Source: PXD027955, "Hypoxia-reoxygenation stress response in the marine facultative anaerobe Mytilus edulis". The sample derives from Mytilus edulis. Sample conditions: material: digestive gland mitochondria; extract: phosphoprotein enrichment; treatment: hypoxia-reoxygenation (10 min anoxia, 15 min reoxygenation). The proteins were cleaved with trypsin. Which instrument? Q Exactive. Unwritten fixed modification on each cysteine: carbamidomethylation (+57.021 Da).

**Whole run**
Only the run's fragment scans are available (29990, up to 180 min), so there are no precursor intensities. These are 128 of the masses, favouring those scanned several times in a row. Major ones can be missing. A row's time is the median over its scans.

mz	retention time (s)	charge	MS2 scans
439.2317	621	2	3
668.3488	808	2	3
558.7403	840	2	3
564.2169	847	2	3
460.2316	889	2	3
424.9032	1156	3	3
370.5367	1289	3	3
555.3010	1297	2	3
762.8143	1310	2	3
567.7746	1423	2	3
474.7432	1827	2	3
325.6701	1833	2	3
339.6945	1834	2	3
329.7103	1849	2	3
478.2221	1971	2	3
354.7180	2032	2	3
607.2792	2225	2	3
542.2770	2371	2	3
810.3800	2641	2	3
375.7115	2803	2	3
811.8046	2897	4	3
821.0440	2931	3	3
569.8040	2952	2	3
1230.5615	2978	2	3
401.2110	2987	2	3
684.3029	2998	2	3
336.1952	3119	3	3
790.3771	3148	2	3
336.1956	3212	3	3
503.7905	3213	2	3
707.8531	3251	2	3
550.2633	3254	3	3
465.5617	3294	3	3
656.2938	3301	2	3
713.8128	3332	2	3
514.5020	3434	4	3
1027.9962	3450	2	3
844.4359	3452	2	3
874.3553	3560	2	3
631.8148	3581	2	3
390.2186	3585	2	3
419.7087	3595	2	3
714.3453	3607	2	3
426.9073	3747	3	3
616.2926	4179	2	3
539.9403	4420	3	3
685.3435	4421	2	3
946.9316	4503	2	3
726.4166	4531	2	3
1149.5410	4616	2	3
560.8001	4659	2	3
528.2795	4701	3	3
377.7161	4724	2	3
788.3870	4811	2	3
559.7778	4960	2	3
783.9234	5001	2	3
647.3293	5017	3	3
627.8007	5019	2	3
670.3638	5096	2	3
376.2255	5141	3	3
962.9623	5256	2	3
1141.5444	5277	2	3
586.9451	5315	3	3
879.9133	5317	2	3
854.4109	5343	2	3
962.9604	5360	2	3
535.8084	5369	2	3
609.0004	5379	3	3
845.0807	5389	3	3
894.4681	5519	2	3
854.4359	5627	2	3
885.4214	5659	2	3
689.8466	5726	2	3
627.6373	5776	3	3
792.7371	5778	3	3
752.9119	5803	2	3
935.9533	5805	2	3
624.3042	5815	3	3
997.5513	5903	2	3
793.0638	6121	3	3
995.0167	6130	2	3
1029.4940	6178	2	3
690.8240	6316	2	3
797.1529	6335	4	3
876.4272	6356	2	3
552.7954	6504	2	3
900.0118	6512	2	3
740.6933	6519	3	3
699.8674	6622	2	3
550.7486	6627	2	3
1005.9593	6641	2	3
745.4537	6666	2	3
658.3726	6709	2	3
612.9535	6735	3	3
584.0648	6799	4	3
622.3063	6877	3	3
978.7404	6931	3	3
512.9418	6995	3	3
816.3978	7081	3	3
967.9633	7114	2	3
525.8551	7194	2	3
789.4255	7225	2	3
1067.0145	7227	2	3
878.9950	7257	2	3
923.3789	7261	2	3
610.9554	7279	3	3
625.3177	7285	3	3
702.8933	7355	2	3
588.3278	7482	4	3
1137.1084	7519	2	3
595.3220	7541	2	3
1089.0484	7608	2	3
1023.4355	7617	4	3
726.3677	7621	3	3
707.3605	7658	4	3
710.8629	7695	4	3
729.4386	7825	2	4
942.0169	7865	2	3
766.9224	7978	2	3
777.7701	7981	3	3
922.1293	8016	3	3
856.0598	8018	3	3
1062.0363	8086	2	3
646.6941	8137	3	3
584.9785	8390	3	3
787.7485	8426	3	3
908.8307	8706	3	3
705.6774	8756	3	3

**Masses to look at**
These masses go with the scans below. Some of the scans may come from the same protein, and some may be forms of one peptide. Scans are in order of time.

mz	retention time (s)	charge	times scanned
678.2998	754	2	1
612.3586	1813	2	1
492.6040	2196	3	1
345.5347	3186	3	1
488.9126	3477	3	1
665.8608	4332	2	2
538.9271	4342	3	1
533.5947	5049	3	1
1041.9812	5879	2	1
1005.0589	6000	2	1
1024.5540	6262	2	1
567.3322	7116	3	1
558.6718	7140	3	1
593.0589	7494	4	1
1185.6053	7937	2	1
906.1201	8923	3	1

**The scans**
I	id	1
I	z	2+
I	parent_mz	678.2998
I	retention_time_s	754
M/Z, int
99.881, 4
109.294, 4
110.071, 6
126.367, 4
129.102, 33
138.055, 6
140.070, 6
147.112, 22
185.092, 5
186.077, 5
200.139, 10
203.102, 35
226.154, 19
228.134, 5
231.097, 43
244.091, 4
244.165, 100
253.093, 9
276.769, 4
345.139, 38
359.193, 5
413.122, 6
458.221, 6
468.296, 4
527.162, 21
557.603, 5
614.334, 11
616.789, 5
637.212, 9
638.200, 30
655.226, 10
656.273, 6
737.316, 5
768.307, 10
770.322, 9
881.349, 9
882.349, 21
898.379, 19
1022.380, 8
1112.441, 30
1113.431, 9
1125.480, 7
Candidate sequences:
* TENIQNCHDPK, probable, 90%
Peak identities: 110.071 [imm(H)]; 129.102 [y1-H2O]; 147.112 [y1]; 200.139 [int(NI-CO)]; 203.102 [a2]; 226.154 [y2-H2O]; 228.134 [int(NI)]; 231.097 [b2]; 244.091 [int(EN)]; 244.165 [y2]; 253.093 [int(HD)]; 345.139 [b3]; 359.193 [y3]; 413.122 [int(CHD)]; 458.221 [b4]; 527.162 [int(NCHD)]; 656.273 [y5]; 770.322 [y6]; 881.349 [y7-NH3]; 898.379 [y7]; 1112.441 [b9]

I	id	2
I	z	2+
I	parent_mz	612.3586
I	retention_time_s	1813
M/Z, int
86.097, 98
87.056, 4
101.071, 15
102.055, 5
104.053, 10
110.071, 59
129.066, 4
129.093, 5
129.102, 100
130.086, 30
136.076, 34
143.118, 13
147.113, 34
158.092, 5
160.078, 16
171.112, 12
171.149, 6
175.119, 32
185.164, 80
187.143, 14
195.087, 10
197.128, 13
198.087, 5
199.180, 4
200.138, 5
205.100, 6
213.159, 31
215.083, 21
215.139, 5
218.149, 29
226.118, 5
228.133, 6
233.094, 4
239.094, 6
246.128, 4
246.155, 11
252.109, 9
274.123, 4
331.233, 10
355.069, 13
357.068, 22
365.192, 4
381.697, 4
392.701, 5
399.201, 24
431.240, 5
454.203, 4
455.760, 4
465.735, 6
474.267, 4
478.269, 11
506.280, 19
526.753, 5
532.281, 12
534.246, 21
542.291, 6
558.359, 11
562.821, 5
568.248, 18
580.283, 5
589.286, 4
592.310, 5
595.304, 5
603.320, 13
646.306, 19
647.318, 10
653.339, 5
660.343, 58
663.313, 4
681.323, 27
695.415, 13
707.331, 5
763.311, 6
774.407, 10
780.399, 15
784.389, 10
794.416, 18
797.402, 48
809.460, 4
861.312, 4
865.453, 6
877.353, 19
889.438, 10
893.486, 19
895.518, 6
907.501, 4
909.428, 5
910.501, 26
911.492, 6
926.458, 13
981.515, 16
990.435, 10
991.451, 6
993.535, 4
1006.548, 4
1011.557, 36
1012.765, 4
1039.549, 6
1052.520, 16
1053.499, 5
Candidate sequences:
* VLTTNHNIIAK, secure, 99%
Peak identities: 86.097 [imm(L/I)]; 87.056 [imm(N)]; 110.071 [imm(H)]; 129.102 [y1-H2O]; 130.086 [y1-NH3]; 147.113 [y1]; 185.164 [a2]; 200.138 [y2-H2O]; 213.159 [b2]; 218.149 [y2]; 331.233 [y3]; 365.192 [int(HNI)]; 381.697 [b7-H2O++]; 454.203 [int(TTNH)]; 455.760 [y8++]; 506.280 [y9++]; 558.359 [y5]; 562.821 [y10++]; 695.415 [y6]; 780.399 [b7]; 809.460 [y7]; 893.486 [b8]; 910.501 [y8]; 993.535 [y9-H2O]; 1011.557 [y9]

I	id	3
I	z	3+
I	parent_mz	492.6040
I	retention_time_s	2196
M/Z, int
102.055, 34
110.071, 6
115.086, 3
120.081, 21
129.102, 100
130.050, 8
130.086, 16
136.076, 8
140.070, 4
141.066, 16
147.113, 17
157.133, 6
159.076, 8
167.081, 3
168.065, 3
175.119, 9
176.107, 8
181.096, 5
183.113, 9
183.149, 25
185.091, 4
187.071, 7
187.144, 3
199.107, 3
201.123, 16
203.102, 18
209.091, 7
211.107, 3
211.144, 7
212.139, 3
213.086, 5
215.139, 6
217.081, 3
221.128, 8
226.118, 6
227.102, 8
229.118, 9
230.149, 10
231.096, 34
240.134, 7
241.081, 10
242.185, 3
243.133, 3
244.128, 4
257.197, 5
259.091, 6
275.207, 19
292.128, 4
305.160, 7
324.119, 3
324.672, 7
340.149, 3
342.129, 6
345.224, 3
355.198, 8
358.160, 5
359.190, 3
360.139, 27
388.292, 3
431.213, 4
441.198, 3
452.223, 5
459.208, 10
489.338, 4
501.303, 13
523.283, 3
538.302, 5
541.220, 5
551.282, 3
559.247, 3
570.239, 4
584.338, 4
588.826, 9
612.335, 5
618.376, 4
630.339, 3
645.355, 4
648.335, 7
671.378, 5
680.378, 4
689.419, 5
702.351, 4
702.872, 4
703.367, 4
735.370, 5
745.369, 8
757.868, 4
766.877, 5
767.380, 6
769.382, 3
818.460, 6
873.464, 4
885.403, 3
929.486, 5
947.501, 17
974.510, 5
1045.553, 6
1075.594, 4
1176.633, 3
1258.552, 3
Candidate sequences:
* ADITKEEAETLKK, secure, 99%
Peak identities: 102.055 [imm(E)]; 129.102 [y1-H2O]; 130.086 [y1-NH3]; 147.113 [y1]; 159.076 [a2]; 187.071 [b2]; 257.197 [y2-H2O]; 275.207 [y2]; 388.292 [y3]; 489.338 [y4]; 538.302 [y9++]; 588.826 [y10++]; 618.376 [y5]; 689.419 [y6]; 818.460 [y7]; 929.486 [y8-H2O]; 947.501 [y8]; 1075.594 [y9]; 1176.633 [y10]

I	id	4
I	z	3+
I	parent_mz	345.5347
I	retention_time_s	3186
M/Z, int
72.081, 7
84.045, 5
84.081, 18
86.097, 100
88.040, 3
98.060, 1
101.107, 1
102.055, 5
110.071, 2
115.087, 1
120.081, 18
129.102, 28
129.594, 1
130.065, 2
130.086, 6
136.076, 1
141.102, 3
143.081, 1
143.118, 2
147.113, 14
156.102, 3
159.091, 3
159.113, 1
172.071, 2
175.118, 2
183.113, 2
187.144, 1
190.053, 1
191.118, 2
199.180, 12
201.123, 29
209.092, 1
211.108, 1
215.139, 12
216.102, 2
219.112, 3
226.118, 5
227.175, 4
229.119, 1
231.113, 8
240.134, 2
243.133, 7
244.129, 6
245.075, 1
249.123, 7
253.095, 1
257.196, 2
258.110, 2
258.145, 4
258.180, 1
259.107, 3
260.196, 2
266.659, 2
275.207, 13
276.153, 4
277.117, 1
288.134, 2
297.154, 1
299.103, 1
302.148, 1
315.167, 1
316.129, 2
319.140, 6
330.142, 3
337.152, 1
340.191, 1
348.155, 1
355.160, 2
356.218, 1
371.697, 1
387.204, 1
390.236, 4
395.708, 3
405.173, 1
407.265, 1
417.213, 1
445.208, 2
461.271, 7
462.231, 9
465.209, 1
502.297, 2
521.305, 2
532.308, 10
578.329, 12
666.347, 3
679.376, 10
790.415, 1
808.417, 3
Candidate sequences:
* LLEFAADKK, secure, 99%
Peak identities: 84.045 [imm(E-H2O)]; 84.081 [imm(K-NH3)]; 86.097 [imm(L/I)]; 88.040 [imm(D)]; 101.107 [imm(K)]; 102.055 [imm(E)]; 115.087 [int(AA-CO)]; 120.081 [imm(F)]; 129.102 [y1-H2O]; 129.594 [y2-NH3++]; 130.086 [y1-NH3]; 143.081 [int(AA)]; 147.113 [y1]; 191.118 [int(FA-CO)]; 199.180 [a2]; 215.139 [int(LE-CO)]; 219.112 [int(FA)]; 227.175 [b2]; 243.133 [int(LE)]; 244.129 [int(DK)]; 249.123 [int(EF-CO)]; 257.196 [y2-H2O]; 258.110 [int(AAD)]; 258.145 [y5-NH3++]; 258.180 [y2-NH3]; 259.107 [int(EF-H2O)]; 266.659 [y5++]; 275.207 [y2]; 277.117 [int(EF)]; 315.167 [int(ADK)]; 330.142 [int(EFA-H2O)]; 340.191 [y6++]; 348.155 [int(EFA)]; 356.218 [b3]; 390.236 [y3]; 395.708 [y7-H2O++]; 405.173 [int(FAAD)]; 461.271 [y4]; 532.308 [y5]; 679.376 [y6]; 790.415 [y7-H2O]; 808.417 [y7]

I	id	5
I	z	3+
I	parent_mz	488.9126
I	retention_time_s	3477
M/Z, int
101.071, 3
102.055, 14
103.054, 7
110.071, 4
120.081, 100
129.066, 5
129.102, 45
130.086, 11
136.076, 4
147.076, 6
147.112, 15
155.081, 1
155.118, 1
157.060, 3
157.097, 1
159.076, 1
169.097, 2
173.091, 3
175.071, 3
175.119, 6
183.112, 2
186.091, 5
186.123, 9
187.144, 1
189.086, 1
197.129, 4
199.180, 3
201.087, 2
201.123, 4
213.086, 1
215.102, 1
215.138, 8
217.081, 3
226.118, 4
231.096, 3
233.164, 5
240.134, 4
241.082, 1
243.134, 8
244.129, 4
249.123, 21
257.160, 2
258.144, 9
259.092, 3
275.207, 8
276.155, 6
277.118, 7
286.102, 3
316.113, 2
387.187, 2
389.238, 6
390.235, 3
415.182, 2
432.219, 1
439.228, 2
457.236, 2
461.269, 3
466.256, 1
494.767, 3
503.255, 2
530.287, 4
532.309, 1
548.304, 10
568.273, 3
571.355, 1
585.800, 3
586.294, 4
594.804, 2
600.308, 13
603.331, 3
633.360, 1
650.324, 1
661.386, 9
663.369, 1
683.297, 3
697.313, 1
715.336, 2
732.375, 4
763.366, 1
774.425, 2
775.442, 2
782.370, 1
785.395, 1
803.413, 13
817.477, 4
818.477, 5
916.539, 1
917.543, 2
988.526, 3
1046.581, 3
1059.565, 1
Candidate sequences:
* FEEAGKAEDVLEK, secure, 99%
Peak identities: 101.071 [int(AG-CO)]; 102.055 [imm(E)]; 120.081 [imm(F)]; 129.066 [int(AG)]; 129.102 [y1-H2O]; 130.086 [y1-NH3]; 147.112 [y1]; 173.091 [int(EA-CO)]; 186.123 [int(GK)]; 201.087 [int(EA)]; 215.102 [int(DV)]; 215.138 [int(LE-CO)]; 231.096 [int(EE-CO)]; 241.082 [int(EE-H2O)]; 243.134 [int(LE)]; 249.123 [a2]; 257.160 [int(AGK)]; 258.144 [y2-H2O]; 259.092 [int(EE)]; 276.155 [y2]; 277.118 [b2]; 316.113 [int(AED)]; 389.238 [y3]; 415.182 [int(AEDV)]; 466.256 [y8++]; 494.767 [y9++]; 530.287 [y10++]; 585.800 [y11-H2O++]; 594.804 [y11++]; 603.331 [y5]; 650.324 [y12-H2O++]; 715.336 [b7-H2O]; 732.375 [y6]; 785.395 [y7-H2O]; 803.413 [y7]; 988.526 [y9]; 1059.565 [y10]

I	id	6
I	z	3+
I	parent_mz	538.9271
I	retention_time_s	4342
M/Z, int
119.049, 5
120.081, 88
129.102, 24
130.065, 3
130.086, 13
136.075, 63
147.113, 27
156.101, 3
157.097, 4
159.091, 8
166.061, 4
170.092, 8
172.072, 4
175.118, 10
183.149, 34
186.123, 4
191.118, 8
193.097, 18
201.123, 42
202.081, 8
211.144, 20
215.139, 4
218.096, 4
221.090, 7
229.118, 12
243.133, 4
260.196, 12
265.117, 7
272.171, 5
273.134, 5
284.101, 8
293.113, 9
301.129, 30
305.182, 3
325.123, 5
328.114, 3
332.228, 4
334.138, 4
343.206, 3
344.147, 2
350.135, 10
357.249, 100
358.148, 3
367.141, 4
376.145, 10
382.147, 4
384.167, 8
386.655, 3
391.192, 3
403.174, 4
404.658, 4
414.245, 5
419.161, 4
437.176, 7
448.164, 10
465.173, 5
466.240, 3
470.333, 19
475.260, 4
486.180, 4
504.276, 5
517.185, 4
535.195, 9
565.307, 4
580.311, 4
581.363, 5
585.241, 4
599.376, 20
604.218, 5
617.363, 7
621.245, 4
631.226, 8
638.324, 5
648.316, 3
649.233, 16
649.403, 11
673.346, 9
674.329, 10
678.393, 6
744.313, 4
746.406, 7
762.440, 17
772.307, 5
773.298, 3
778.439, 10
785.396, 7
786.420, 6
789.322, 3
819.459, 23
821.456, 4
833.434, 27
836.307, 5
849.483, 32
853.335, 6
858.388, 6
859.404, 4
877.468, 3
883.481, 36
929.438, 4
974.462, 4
Candidate sequences:
* YHM(+15.99)SNFGYEIPIK, secure, 99%
Peak identities: 120.081 [imm(F)]; 129.102 [y1-H2O]; 130.086 [y1-NH3]; 136.075 [imm(Y)]; 147.113 [y1]; 183.149 [int(IP-CO)]; 193.097 [int(GY-CO)]; 202.081 [int(SN)]; 211.144 [int(IP)]; 215.139 [int(EI-CO)]; 221.090 [int(GY)]; 243.133 [int(EI)]; 260.196 [y2]; 265.117 [int(YE-CO)]; 273.134 [a2]; 293.113 [int(YE)]; 301.129 [b2]; 325.123 [b5++]; 350.135 [int(GYE)]; 357.249 [y3]; 384.167 [b3-CH4SO]; 448.164 [b3]; 470.333 [y4]; 517.185 [b4-H2O]; 535.195 [b4]; 581.363 [y5-H2O]; 585.241 [b5-CH4SO]; 599.376 [y5]; 621.245 [b10-NH3++]; 631.226 [b5-H2O]; 649.233 [b5]; 762.440 [y6]; 819.459 [y7]; 836.307 [b7-NH3]; 853.335 [b7]
Likely co-fragmented peptide: DIAEGFLGKK, 2+, precursor 539.30. Ions: 229.118 [b2]; 332.228 [y3]; 649.403 [y6]; 778.439 [y7]; 849.483 [y8]

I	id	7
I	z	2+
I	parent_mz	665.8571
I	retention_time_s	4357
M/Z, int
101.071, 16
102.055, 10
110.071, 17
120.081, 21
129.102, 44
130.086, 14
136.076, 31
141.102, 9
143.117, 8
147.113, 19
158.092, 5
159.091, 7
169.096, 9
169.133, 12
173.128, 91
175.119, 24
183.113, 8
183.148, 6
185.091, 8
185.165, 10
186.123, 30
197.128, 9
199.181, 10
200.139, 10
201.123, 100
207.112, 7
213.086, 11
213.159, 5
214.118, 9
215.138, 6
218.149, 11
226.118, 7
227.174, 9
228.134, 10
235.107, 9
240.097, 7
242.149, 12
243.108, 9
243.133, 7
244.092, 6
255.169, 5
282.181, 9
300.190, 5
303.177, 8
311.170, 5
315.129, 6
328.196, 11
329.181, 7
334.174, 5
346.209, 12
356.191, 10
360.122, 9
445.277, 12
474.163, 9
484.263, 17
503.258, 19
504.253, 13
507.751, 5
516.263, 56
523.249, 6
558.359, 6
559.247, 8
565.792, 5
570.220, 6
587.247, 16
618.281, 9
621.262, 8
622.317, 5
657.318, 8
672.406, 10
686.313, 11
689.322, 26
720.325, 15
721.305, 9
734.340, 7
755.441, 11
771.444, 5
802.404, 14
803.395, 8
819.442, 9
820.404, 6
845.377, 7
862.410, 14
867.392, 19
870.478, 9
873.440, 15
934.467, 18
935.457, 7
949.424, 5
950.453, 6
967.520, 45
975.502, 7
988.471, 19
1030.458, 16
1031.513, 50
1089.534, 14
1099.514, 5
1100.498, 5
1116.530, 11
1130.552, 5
Candidate sequences:
* SLVPDM(+15.99)NLVQAK, secure, 99%
Peak identities: 101.071 [imm(Q)]; 129.102 [y1-H2O]; 130.086 [y1-NH3]; 147.113 [y1]; 173.128 [a2]; 183.113 [b2-H2O]; 200.139 [y2-H2O]; 201.123 [b2]; 218.149 [y2]; 282.181 [b3-H2O]; 300.190 [b3]; 328.196 [y6-NH3++]; 329.181 [y3-NH3]; 346.209 [y3]; 360.122 [int(PDM(+15.99))]; 445.277 [y4]; 474.163 [int(PDM(+15.99)N)]; 484.263 [y9-CH4SO++]; 507.751 [y9-NH3++]; 516.263 [y9++]; 558.359 [y5]; 565.792 [y10++]; 587.247 [int(PDM(+15.99)NL)]; 672.406 [y6]; 686.313 [int(PDM(+15.99)NLV)]; 755.441 [y7-CH4SO]; 802.404 [y7-NH3]; 819.442 [y7]; 934.467 [y8]; 967.520 [y9-CH4SO]; 1031.513 [y9]
Likely co-fragmented peptide: IQNIQIADEMR, 2+, precursor 665.84. Ions: 175.119 [y1]; 242.149 [b2]; 356.191 [b3]; 621.262 [y5]; 862.410 [y7]; 1089.534 [y9]

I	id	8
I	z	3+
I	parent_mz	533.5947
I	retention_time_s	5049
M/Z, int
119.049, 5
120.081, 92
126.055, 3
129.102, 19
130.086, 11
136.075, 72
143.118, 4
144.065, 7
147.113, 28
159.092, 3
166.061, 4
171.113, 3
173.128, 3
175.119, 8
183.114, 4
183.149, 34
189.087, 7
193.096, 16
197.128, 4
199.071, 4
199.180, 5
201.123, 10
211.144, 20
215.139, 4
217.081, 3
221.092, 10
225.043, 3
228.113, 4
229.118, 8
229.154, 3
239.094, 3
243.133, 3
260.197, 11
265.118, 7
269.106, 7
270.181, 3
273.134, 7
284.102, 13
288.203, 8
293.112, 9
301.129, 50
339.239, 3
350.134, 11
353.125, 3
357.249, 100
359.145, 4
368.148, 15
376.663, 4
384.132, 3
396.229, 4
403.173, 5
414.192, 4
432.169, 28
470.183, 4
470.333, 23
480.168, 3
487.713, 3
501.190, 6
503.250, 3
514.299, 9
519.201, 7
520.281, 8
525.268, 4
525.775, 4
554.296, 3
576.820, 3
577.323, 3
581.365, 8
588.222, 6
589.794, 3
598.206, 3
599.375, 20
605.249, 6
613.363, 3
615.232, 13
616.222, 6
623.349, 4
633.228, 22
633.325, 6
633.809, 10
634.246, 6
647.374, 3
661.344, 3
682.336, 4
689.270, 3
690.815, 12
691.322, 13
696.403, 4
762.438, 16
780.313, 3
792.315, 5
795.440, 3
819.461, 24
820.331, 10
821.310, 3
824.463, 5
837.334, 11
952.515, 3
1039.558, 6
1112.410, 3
Compared with scan 6, the neutral mass is about 16.00 Da lighter. Shared peaks include scan 6's b2, y1, y2, y3, y4, y5, y6 and y7. Moved by the same mass: scan 6's b3 to 432.169, b4 to 519.201, b7 to 837.334.
Candidate sequences:
* YHMSNFGYEIPIK, secure, 99%
Peak identities: 120.081 [imm(F)]; 129.102 [y1-H2O]; 130.086 [y1-NH3]; 136.075 [imm(Y)]; 147.113 [y1]; 183.149 [int(IP-CO)]; 193.096 [int(GY-CO)]; 211.144 [int(IP)]; 215.139 [int(EI-CO)]; 221.092 [int(GY)]; 243.133 [int(EI)]; 260.197 [y2]; 265.118 [int(YE-CO)]; 269.106 [int(HM)]; 273.134 [a2]; 293.112 [int(YE)]; 301.129 [b2]; 339.239 [y3-H2O]; 350.134 [int(GYE)]; 357.249 [y3]; 432.169 [b3]; 470.183 [int(HMSN)]; 470.333 [y4]; 501.190 [b4-H2O]; 503.250 [int(YEIP)]; 519.201 [b4]; 581.365 [y5-H2O]; 599.375 [y5]; 615.232 [b5-H2O]; 616.222 [b5-NH3]; 762.438 [y6]; 780.313 [b6]; 819.461 [y7]; 837.334 [b7]; 1112.410 [b9-NH3]

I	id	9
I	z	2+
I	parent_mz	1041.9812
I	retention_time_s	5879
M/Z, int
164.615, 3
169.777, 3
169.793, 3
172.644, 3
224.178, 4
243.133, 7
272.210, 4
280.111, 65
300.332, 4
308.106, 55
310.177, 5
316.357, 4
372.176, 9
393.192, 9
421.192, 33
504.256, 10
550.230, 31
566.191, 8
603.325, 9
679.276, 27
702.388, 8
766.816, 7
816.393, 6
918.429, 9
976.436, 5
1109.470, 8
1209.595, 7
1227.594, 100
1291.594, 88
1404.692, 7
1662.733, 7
Candidate sequences:
* CFIEEIPDETM(+15.99)VVGHYK, secure, 99%
Peak identities: 243.133 [int(IE)]; 280.111 [a2]; 308.106 [b2]; 310.177 [y2]; 372.176 [int(IEE)]; 393.192 [a3]; 421.192 [b3]; 504.256 [y4]; 550.230 [b4]; 603.325 [y5]; 679.276 [b5]; 702.388 [y6]; 1227.594 [y11-CH4SO]; 1291.594 [y11]; 1404.692 [y12]

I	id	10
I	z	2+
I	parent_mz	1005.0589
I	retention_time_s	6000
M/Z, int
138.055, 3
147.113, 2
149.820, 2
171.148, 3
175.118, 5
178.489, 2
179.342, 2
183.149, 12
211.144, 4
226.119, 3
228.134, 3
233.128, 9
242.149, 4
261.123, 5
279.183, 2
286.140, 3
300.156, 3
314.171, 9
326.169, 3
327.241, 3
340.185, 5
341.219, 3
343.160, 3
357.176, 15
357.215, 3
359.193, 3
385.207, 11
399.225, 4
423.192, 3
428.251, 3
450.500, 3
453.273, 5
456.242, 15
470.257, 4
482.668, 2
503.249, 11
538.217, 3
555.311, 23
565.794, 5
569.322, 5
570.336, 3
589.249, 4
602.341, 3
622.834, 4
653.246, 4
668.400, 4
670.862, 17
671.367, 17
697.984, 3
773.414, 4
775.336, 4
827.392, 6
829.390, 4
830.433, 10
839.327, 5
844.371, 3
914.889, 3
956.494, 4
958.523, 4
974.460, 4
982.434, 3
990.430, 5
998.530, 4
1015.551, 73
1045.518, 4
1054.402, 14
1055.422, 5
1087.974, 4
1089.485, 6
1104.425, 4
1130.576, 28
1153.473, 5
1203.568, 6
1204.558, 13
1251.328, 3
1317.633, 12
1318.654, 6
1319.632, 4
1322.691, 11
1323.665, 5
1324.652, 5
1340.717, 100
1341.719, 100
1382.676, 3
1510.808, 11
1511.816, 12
Candidate sequences:
* DNLIVLQSM(+15.99)LFHLHRR picked at isotope +1, outside chance, 15%
* DNIIVLQSM(+15.99)LFHLHRR picked at isotope +1, outside chance, 15%
* something unlisted, favoured, 70%
Peak identities (top candidate): 175.118 [y1]; 341.219 [int(NLI)]; 343.160 [b3]; 428.251 [a4]; 456.242 [b4]; 555.311 [b5]; 668.400 [b6]; 670.862 [y10++]; 671.367 [y10++ isotope]; 830.433 [b14-H2O++]; 1322.691 [y10-H2O]; 1323.665 [y10-NH3]; 1340.717 [y10]; 1341.719 [y10 isotope]

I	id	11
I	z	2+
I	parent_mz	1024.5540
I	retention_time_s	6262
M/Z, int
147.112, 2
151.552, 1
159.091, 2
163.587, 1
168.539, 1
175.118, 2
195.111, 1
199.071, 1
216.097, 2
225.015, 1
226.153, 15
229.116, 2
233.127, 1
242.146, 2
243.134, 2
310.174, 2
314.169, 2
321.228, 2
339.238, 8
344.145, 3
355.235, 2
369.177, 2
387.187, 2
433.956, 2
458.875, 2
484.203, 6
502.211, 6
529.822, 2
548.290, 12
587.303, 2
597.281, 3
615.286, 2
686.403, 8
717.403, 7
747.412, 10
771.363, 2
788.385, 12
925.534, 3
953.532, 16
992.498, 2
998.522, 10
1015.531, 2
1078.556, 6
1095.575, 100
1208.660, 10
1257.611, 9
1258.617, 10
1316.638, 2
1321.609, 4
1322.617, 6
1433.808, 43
Candidate sequences:
* GTIDDIPKLPPLPGTETQR, probable, 90%
Peak identities: 175.118 [y1]; 195.111 [int(PP)]; 226.153 [int(PK)]; 229.116 [int(ID)]; 339.238 [int(IPK)]; 344.145 [int(IDD)]; 369.177 [b4-H2O]; 387.187 [b4]; 484.203 [b5-H2O]; 502.211 [b5]; 548.290 [y10++]; 597.281 [b6-H2O]; 717.403 [y13++]; 771.363 [y7-NH3]; 788.385 [y7]; 925.534 [a9]; 953.532 [b9]; 998.522 [y9]; 1078.556 [y10-NH3]; 1095.575 [y10]; 1208.660 [y11]; 1433.808 [y13]

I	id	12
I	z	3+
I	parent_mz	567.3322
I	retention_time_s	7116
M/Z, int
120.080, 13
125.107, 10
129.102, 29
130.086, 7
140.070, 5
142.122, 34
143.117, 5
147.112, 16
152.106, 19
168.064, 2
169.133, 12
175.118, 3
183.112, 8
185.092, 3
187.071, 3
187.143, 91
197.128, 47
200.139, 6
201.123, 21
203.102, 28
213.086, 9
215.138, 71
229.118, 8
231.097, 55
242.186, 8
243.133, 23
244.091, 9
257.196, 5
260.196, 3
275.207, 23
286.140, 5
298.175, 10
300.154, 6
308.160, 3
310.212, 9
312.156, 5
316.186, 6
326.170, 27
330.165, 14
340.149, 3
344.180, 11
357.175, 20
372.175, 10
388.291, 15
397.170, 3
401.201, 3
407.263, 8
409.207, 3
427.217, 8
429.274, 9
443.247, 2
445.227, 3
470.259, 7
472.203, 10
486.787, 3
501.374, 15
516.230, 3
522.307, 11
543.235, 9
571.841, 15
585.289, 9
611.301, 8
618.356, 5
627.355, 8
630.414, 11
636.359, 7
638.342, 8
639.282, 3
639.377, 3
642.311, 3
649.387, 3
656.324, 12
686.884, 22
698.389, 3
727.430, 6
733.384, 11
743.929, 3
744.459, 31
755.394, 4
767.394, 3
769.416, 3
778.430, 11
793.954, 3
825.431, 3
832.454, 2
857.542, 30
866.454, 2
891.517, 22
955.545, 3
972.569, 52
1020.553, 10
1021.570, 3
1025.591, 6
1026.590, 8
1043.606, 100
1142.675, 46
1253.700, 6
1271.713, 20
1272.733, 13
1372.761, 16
Candidate sequences:
* LTLTEVADLNELLKK, secure, 99%
Peak identities: 129.102 [y1-H2O]; 130.086 [y1-NH3]; 147.112 [y1]; 187.071 [int(AD)]; 187.143 [a2]; 197.128 [b2-H2O]; 201.123 [int(EV-CO)]; 203.102 [int(TE-CO)]; 213.086 [int(TE-H2O)]; 215.138 [b2]; 229.118 [int(EV)]; 231.097 [int(TE)]; 242.186 [int(LK)]; 244.091 [int(NE)]; 257.196 [y2-H2O]; 275.207 [y2]; 286.140 [int(VAD)]; 298.175 [int(TLT-H2O)]; 300.154 [int(EVA)]; 310.212 [b3-H2O]; 312.156 [int(TEV-H2O)]; 316.186 [int(TLT)]; 326.170 [int(LTE-H2O)]; 330.165 [int(TEV)]; 344.180 [int(LTE)]; 357.175 [int(LNE)]; 388.291 [y3]; 401.201 [int(TEVA)]; 443.247 [int(LTEV)]; 445.227 [int(TLTE)]; 470.259 [int(LNEL)]; 472.203 [int(DLNE)]; 486.787 [y8++]; 501.374 [y4]; 522.307 [y9++]; 571.841 [y10++]; 627.355 [y11-H2O++]; 630.414 [y5]; 636.359 [y11++]; 686.884 [y12++]; 727.430 [y6-NH3]; 744.459 [y6]; 793.954 [y14++]; 825.431 [b8-H2O]; 857.542 [y7]; 955.545 [y8-NH3]; 972.569 [y8]; 1025.591 [y9-H2O]; 1043.606 [y9]; 1142.675 [y10]; 1253.700 [y11-H2O]; 1271.713 [y11]; 1372.761 [y12]
Likely co-fragmented peptide: IEIEEIFLK, 2+, precursor 567.33. Ions: 243.133 [b2]; 260.196 [y2]; 407.263 [y3]; 649.387 [y5]; 778.430 [y6]; 891.517 [y7]; 1020.553 [y8]

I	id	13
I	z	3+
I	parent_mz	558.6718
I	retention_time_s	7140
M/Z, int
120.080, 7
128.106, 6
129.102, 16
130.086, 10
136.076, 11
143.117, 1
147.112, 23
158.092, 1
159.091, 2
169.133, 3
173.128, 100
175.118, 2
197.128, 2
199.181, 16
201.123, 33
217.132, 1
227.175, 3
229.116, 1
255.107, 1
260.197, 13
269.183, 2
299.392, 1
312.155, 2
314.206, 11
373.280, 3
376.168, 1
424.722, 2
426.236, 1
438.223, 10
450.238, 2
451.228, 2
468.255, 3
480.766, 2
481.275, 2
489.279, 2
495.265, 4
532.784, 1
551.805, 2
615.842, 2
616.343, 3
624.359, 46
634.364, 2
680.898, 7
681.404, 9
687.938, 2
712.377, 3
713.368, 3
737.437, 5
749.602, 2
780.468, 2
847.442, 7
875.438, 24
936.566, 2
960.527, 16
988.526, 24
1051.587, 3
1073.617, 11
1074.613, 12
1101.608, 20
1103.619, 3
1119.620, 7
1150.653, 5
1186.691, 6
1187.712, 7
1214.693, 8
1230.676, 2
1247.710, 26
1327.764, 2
Candidate sequences:
* SILLPVDRPFYLLK, secure, 99%
Peak identities: 120.080 [imm(F)]; 129.102 [y1-H2O]; 130.086 [y1-NH3]; 136.076 [imm(Y)]; 147.112 [y1]; 169.133 [int(PV-CO)]; 173.128 [a2]; 197.128 [int(PV)]; 199.181 [int(IL-CO)]; 201.123 [b2]; 227.175 [int(IL)]; 260.197 [y2]; 312.155 [int(PVD)]; 314.206 [b3]; 373.280 [y3]; 468.255 [int(PVDR)]; 615.842 [y10-NH3++]; 616.343 [y10-NH3++ isotope]; 624.359 [y10++]; 680.898 [y11++]; 681.404 [y11++ isotope]; 712.377 [int(PVDRPF)]; 737.437 [y12++]; 780.468 [y6]; 936.566 [y7]; 1051.587 [y8]; 1150.653 [y9]; 1230.676 [y10-NH3]; 1247.710 [y10]

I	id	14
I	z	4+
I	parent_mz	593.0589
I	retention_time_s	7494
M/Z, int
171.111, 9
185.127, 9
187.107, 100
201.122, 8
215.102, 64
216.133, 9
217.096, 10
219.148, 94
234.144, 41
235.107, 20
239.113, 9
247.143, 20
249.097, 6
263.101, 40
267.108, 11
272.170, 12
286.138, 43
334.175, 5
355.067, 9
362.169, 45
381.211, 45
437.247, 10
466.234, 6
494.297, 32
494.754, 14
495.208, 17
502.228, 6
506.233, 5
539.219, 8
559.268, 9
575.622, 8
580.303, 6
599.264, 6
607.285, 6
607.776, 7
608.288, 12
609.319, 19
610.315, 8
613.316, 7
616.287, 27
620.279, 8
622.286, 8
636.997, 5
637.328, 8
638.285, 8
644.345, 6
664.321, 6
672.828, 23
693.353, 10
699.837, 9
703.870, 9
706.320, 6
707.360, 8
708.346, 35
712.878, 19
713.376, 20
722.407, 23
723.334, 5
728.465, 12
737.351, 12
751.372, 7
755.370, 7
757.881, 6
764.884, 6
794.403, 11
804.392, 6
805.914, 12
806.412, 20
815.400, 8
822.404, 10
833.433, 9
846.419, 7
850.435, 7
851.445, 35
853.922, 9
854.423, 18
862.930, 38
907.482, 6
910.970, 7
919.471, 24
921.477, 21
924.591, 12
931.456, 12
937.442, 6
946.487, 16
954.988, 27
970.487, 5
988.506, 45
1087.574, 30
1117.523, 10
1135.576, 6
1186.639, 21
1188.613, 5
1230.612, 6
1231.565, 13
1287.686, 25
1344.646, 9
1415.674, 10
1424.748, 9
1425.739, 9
Candidate sequences:
* VFDVALNGEHTVVHELDIFSK, secure, 99%
Peak identities: 171.111 [int(VA)]; 185.127 [int(AL)]; 187.107 [int(DV-CO)]; 201.122 [int(TV)]; 215.102 [int(DV)]; 216.133 [y2-H2O]; 217.096 [int(FS-H2O)]; 219.148 [a2]; 234.144 [y2]; 235.107 [int(FS)]; 239.113 [int(HT)]; 247.143 [b2]; 249.097 [int(EH-H2O)]; 263.101 [int(FD)]; 267.108 [int(EH)]; 286.138 [int(DVA)]; 334.175 [a3]; 362.169 [b3]; 381.211 [y3]; 437.247 [int(HTVV)]; 494.297 [y4]; 494.754 [y8++]; 575.622 [y15+++]; 609.319 [y5]; 613.316 [y16+++]; 636.997 [y17+++]; 637.328 [y17+++ isotope]; 644.345 [y11++]; 703.870 [y12-H2O++]; 712.878 [y12++]; 713.376 [y12++ isotope]; 722.407 [y6]; 751.372 [b14-NH3++]; 805.914 [y14++]; 806.412 [y14++ isotope]; 815.400 [b15-H2O++]; 833.433 [y7-H2O]; 851.445 [y7]; 853.922 [y15-H2O++]; 854.423 [y15-NH3++]; 862.930 [y15++]; 919.471 [y16++]; 954.988 [y17++]; 970.487 [y8-H2O]; 988.506 [y8]; 1087.574 [y9]; 1135.576 [y20++]; 1186.639 [y10]; 1287.686 [y11]; 1424.748 [y12]; 1425.739 [y12 isotope]

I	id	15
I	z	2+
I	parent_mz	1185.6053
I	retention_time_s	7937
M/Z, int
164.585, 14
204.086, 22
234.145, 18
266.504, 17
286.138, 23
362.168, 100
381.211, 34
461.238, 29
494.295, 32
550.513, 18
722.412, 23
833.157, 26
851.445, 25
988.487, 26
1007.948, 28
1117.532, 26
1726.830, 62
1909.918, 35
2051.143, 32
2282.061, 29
Relative to scan 14, the neutral mass is about 0.99 Da heavier. Recurring here: scan 14's b3, y2, y3, y4, y6, y7 and y8.
Candidate sequences:
* VFDVALN(+0.98)GEHTVVHELDIFSK, favoured, 80%
* VFDVALNGEHTVVHELDIFSK picked at isotope +1, outside chance, 5%
Peak identities (top candidate): 234.145 [y2]; 286.138 [int(DVA)]; 362.168 [b3]; 381.211 [y3]; 461.238 [b4]; 494.295 [y4]; 722.412 [y6]; 851.445 [y7]; 988.487 [y8]

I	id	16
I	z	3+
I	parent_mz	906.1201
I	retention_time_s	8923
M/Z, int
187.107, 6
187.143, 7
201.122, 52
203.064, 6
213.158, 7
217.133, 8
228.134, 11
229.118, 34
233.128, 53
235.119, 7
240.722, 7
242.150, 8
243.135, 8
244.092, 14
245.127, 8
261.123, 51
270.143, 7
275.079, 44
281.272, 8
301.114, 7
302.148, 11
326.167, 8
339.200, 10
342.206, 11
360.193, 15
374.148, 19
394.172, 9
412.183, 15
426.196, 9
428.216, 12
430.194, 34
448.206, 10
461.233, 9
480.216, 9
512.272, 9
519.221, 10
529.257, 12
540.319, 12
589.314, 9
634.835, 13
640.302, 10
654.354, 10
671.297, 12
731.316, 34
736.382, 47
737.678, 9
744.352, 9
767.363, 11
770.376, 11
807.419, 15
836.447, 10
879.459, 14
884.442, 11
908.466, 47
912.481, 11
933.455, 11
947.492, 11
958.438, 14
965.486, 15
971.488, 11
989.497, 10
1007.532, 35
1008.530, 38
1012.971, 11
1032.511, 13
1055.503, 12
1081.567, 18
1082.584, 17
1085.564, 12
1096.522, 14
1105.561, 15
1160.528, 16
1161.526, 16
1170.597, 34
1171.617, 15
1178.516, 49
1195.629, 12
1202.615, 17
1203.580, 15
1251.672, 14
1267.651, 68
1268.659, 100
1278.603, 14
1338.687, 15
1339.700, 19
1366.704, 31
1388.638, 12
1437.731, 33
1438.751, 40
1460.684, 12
Candidate sequences: no peptide assigned

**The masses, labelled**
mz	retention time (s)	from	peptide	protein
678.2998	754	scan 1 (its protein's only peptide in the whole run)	TENIQNCHDPK	Copine-3 (A0A8S3S3G7) (rests on one peptide)
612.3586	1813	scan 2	VLTTNHNIIAK	LA (A0A8S3V785)
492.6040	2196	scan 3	ADITKEEAETLKK	Large ribosomal subunit protein bL12m (A0A8S3SKF7)
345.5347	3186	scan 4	LLEFAADKK	Large ribosomal subunit protein bL12m (A0A8S3SKF7)
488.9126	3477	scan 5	FEEAGKAEDVLEK	LA (A0A8S3V785)
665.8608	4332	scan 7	SLVPDM(+15.99)NLVQAK	Large ribosomal subunit protein bL12m (A0A8S3SKF7)
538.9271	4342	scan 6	YHM(+15.99)SNFGYEIPIK	Malectin-B,Malectin-A,Malectin (A0A8S3Q367)
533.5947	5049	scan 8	YHMSNFGYEIPIK	Malectin-B,Malectin-A,Malectin (A0A8S3Q367)
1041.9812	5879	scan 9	CFIEEIPDETM(+15.99)VVGHYK	TMED4_9_11 (A0A8S3TF10)
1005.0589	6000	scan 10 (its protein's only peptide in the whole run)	DNLIVLQSM(+15.99)LFHLHRR picked at isotope +1 (only a guess)	DED domain-containing protein (A0A8S3SFK6), if the peptide is right (rests on one peptide)
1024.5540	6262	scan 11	GTIDDIPKLPPLPGTETQR	Malectin-B,Malectin-A,Malectin (A0A8S3Q367)
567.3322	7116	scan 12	LTLTEVADLNELLKK	Large ribosomal subunit protein bL12m (A0A8S3SKF7)
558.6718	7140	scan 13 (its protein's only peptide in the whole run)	SILLPVDRPFYLLK	MACPF domain-containing protein (A0A8S3TEP1) (rests on one peptide)
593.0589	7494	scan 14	VFDVALNGEHTVVHELDIFSK	Malectin-B,Malectin-A,Malectin (A0A8S3Q367)
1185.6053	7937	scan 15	VFDVALN(+0.98)GEHTVVHELDIFSK (uncertain)	Malectin-B,Malectin-A,Malectin (A0A8S3Q367)
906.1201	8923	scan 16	unknown	-

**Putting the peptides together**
- Scans 2 and 5: 2 peptides of LA (MEDL_61676, A0A8S3V785). These scans cover residues 101-111 and 327-339 of its 423 residues.
- Scans 3, 4, 7 and 12: 4 peptides of Large ribosomal subunit protein bL12m (MEDL_32114, A0A8S3SKF7). These scans cover residues 67-81, 121-129, 138-149 and 161-173 of its 185 residues.
- Scans 6, 8, 11, 14 and 15: 3 peptides of Malectin-B,Malectin-A,Malectin (MEDL_4312, A0A8S3Q367). These scans cover residues 99-111, 134-154 and 210-228 of its 288 residues.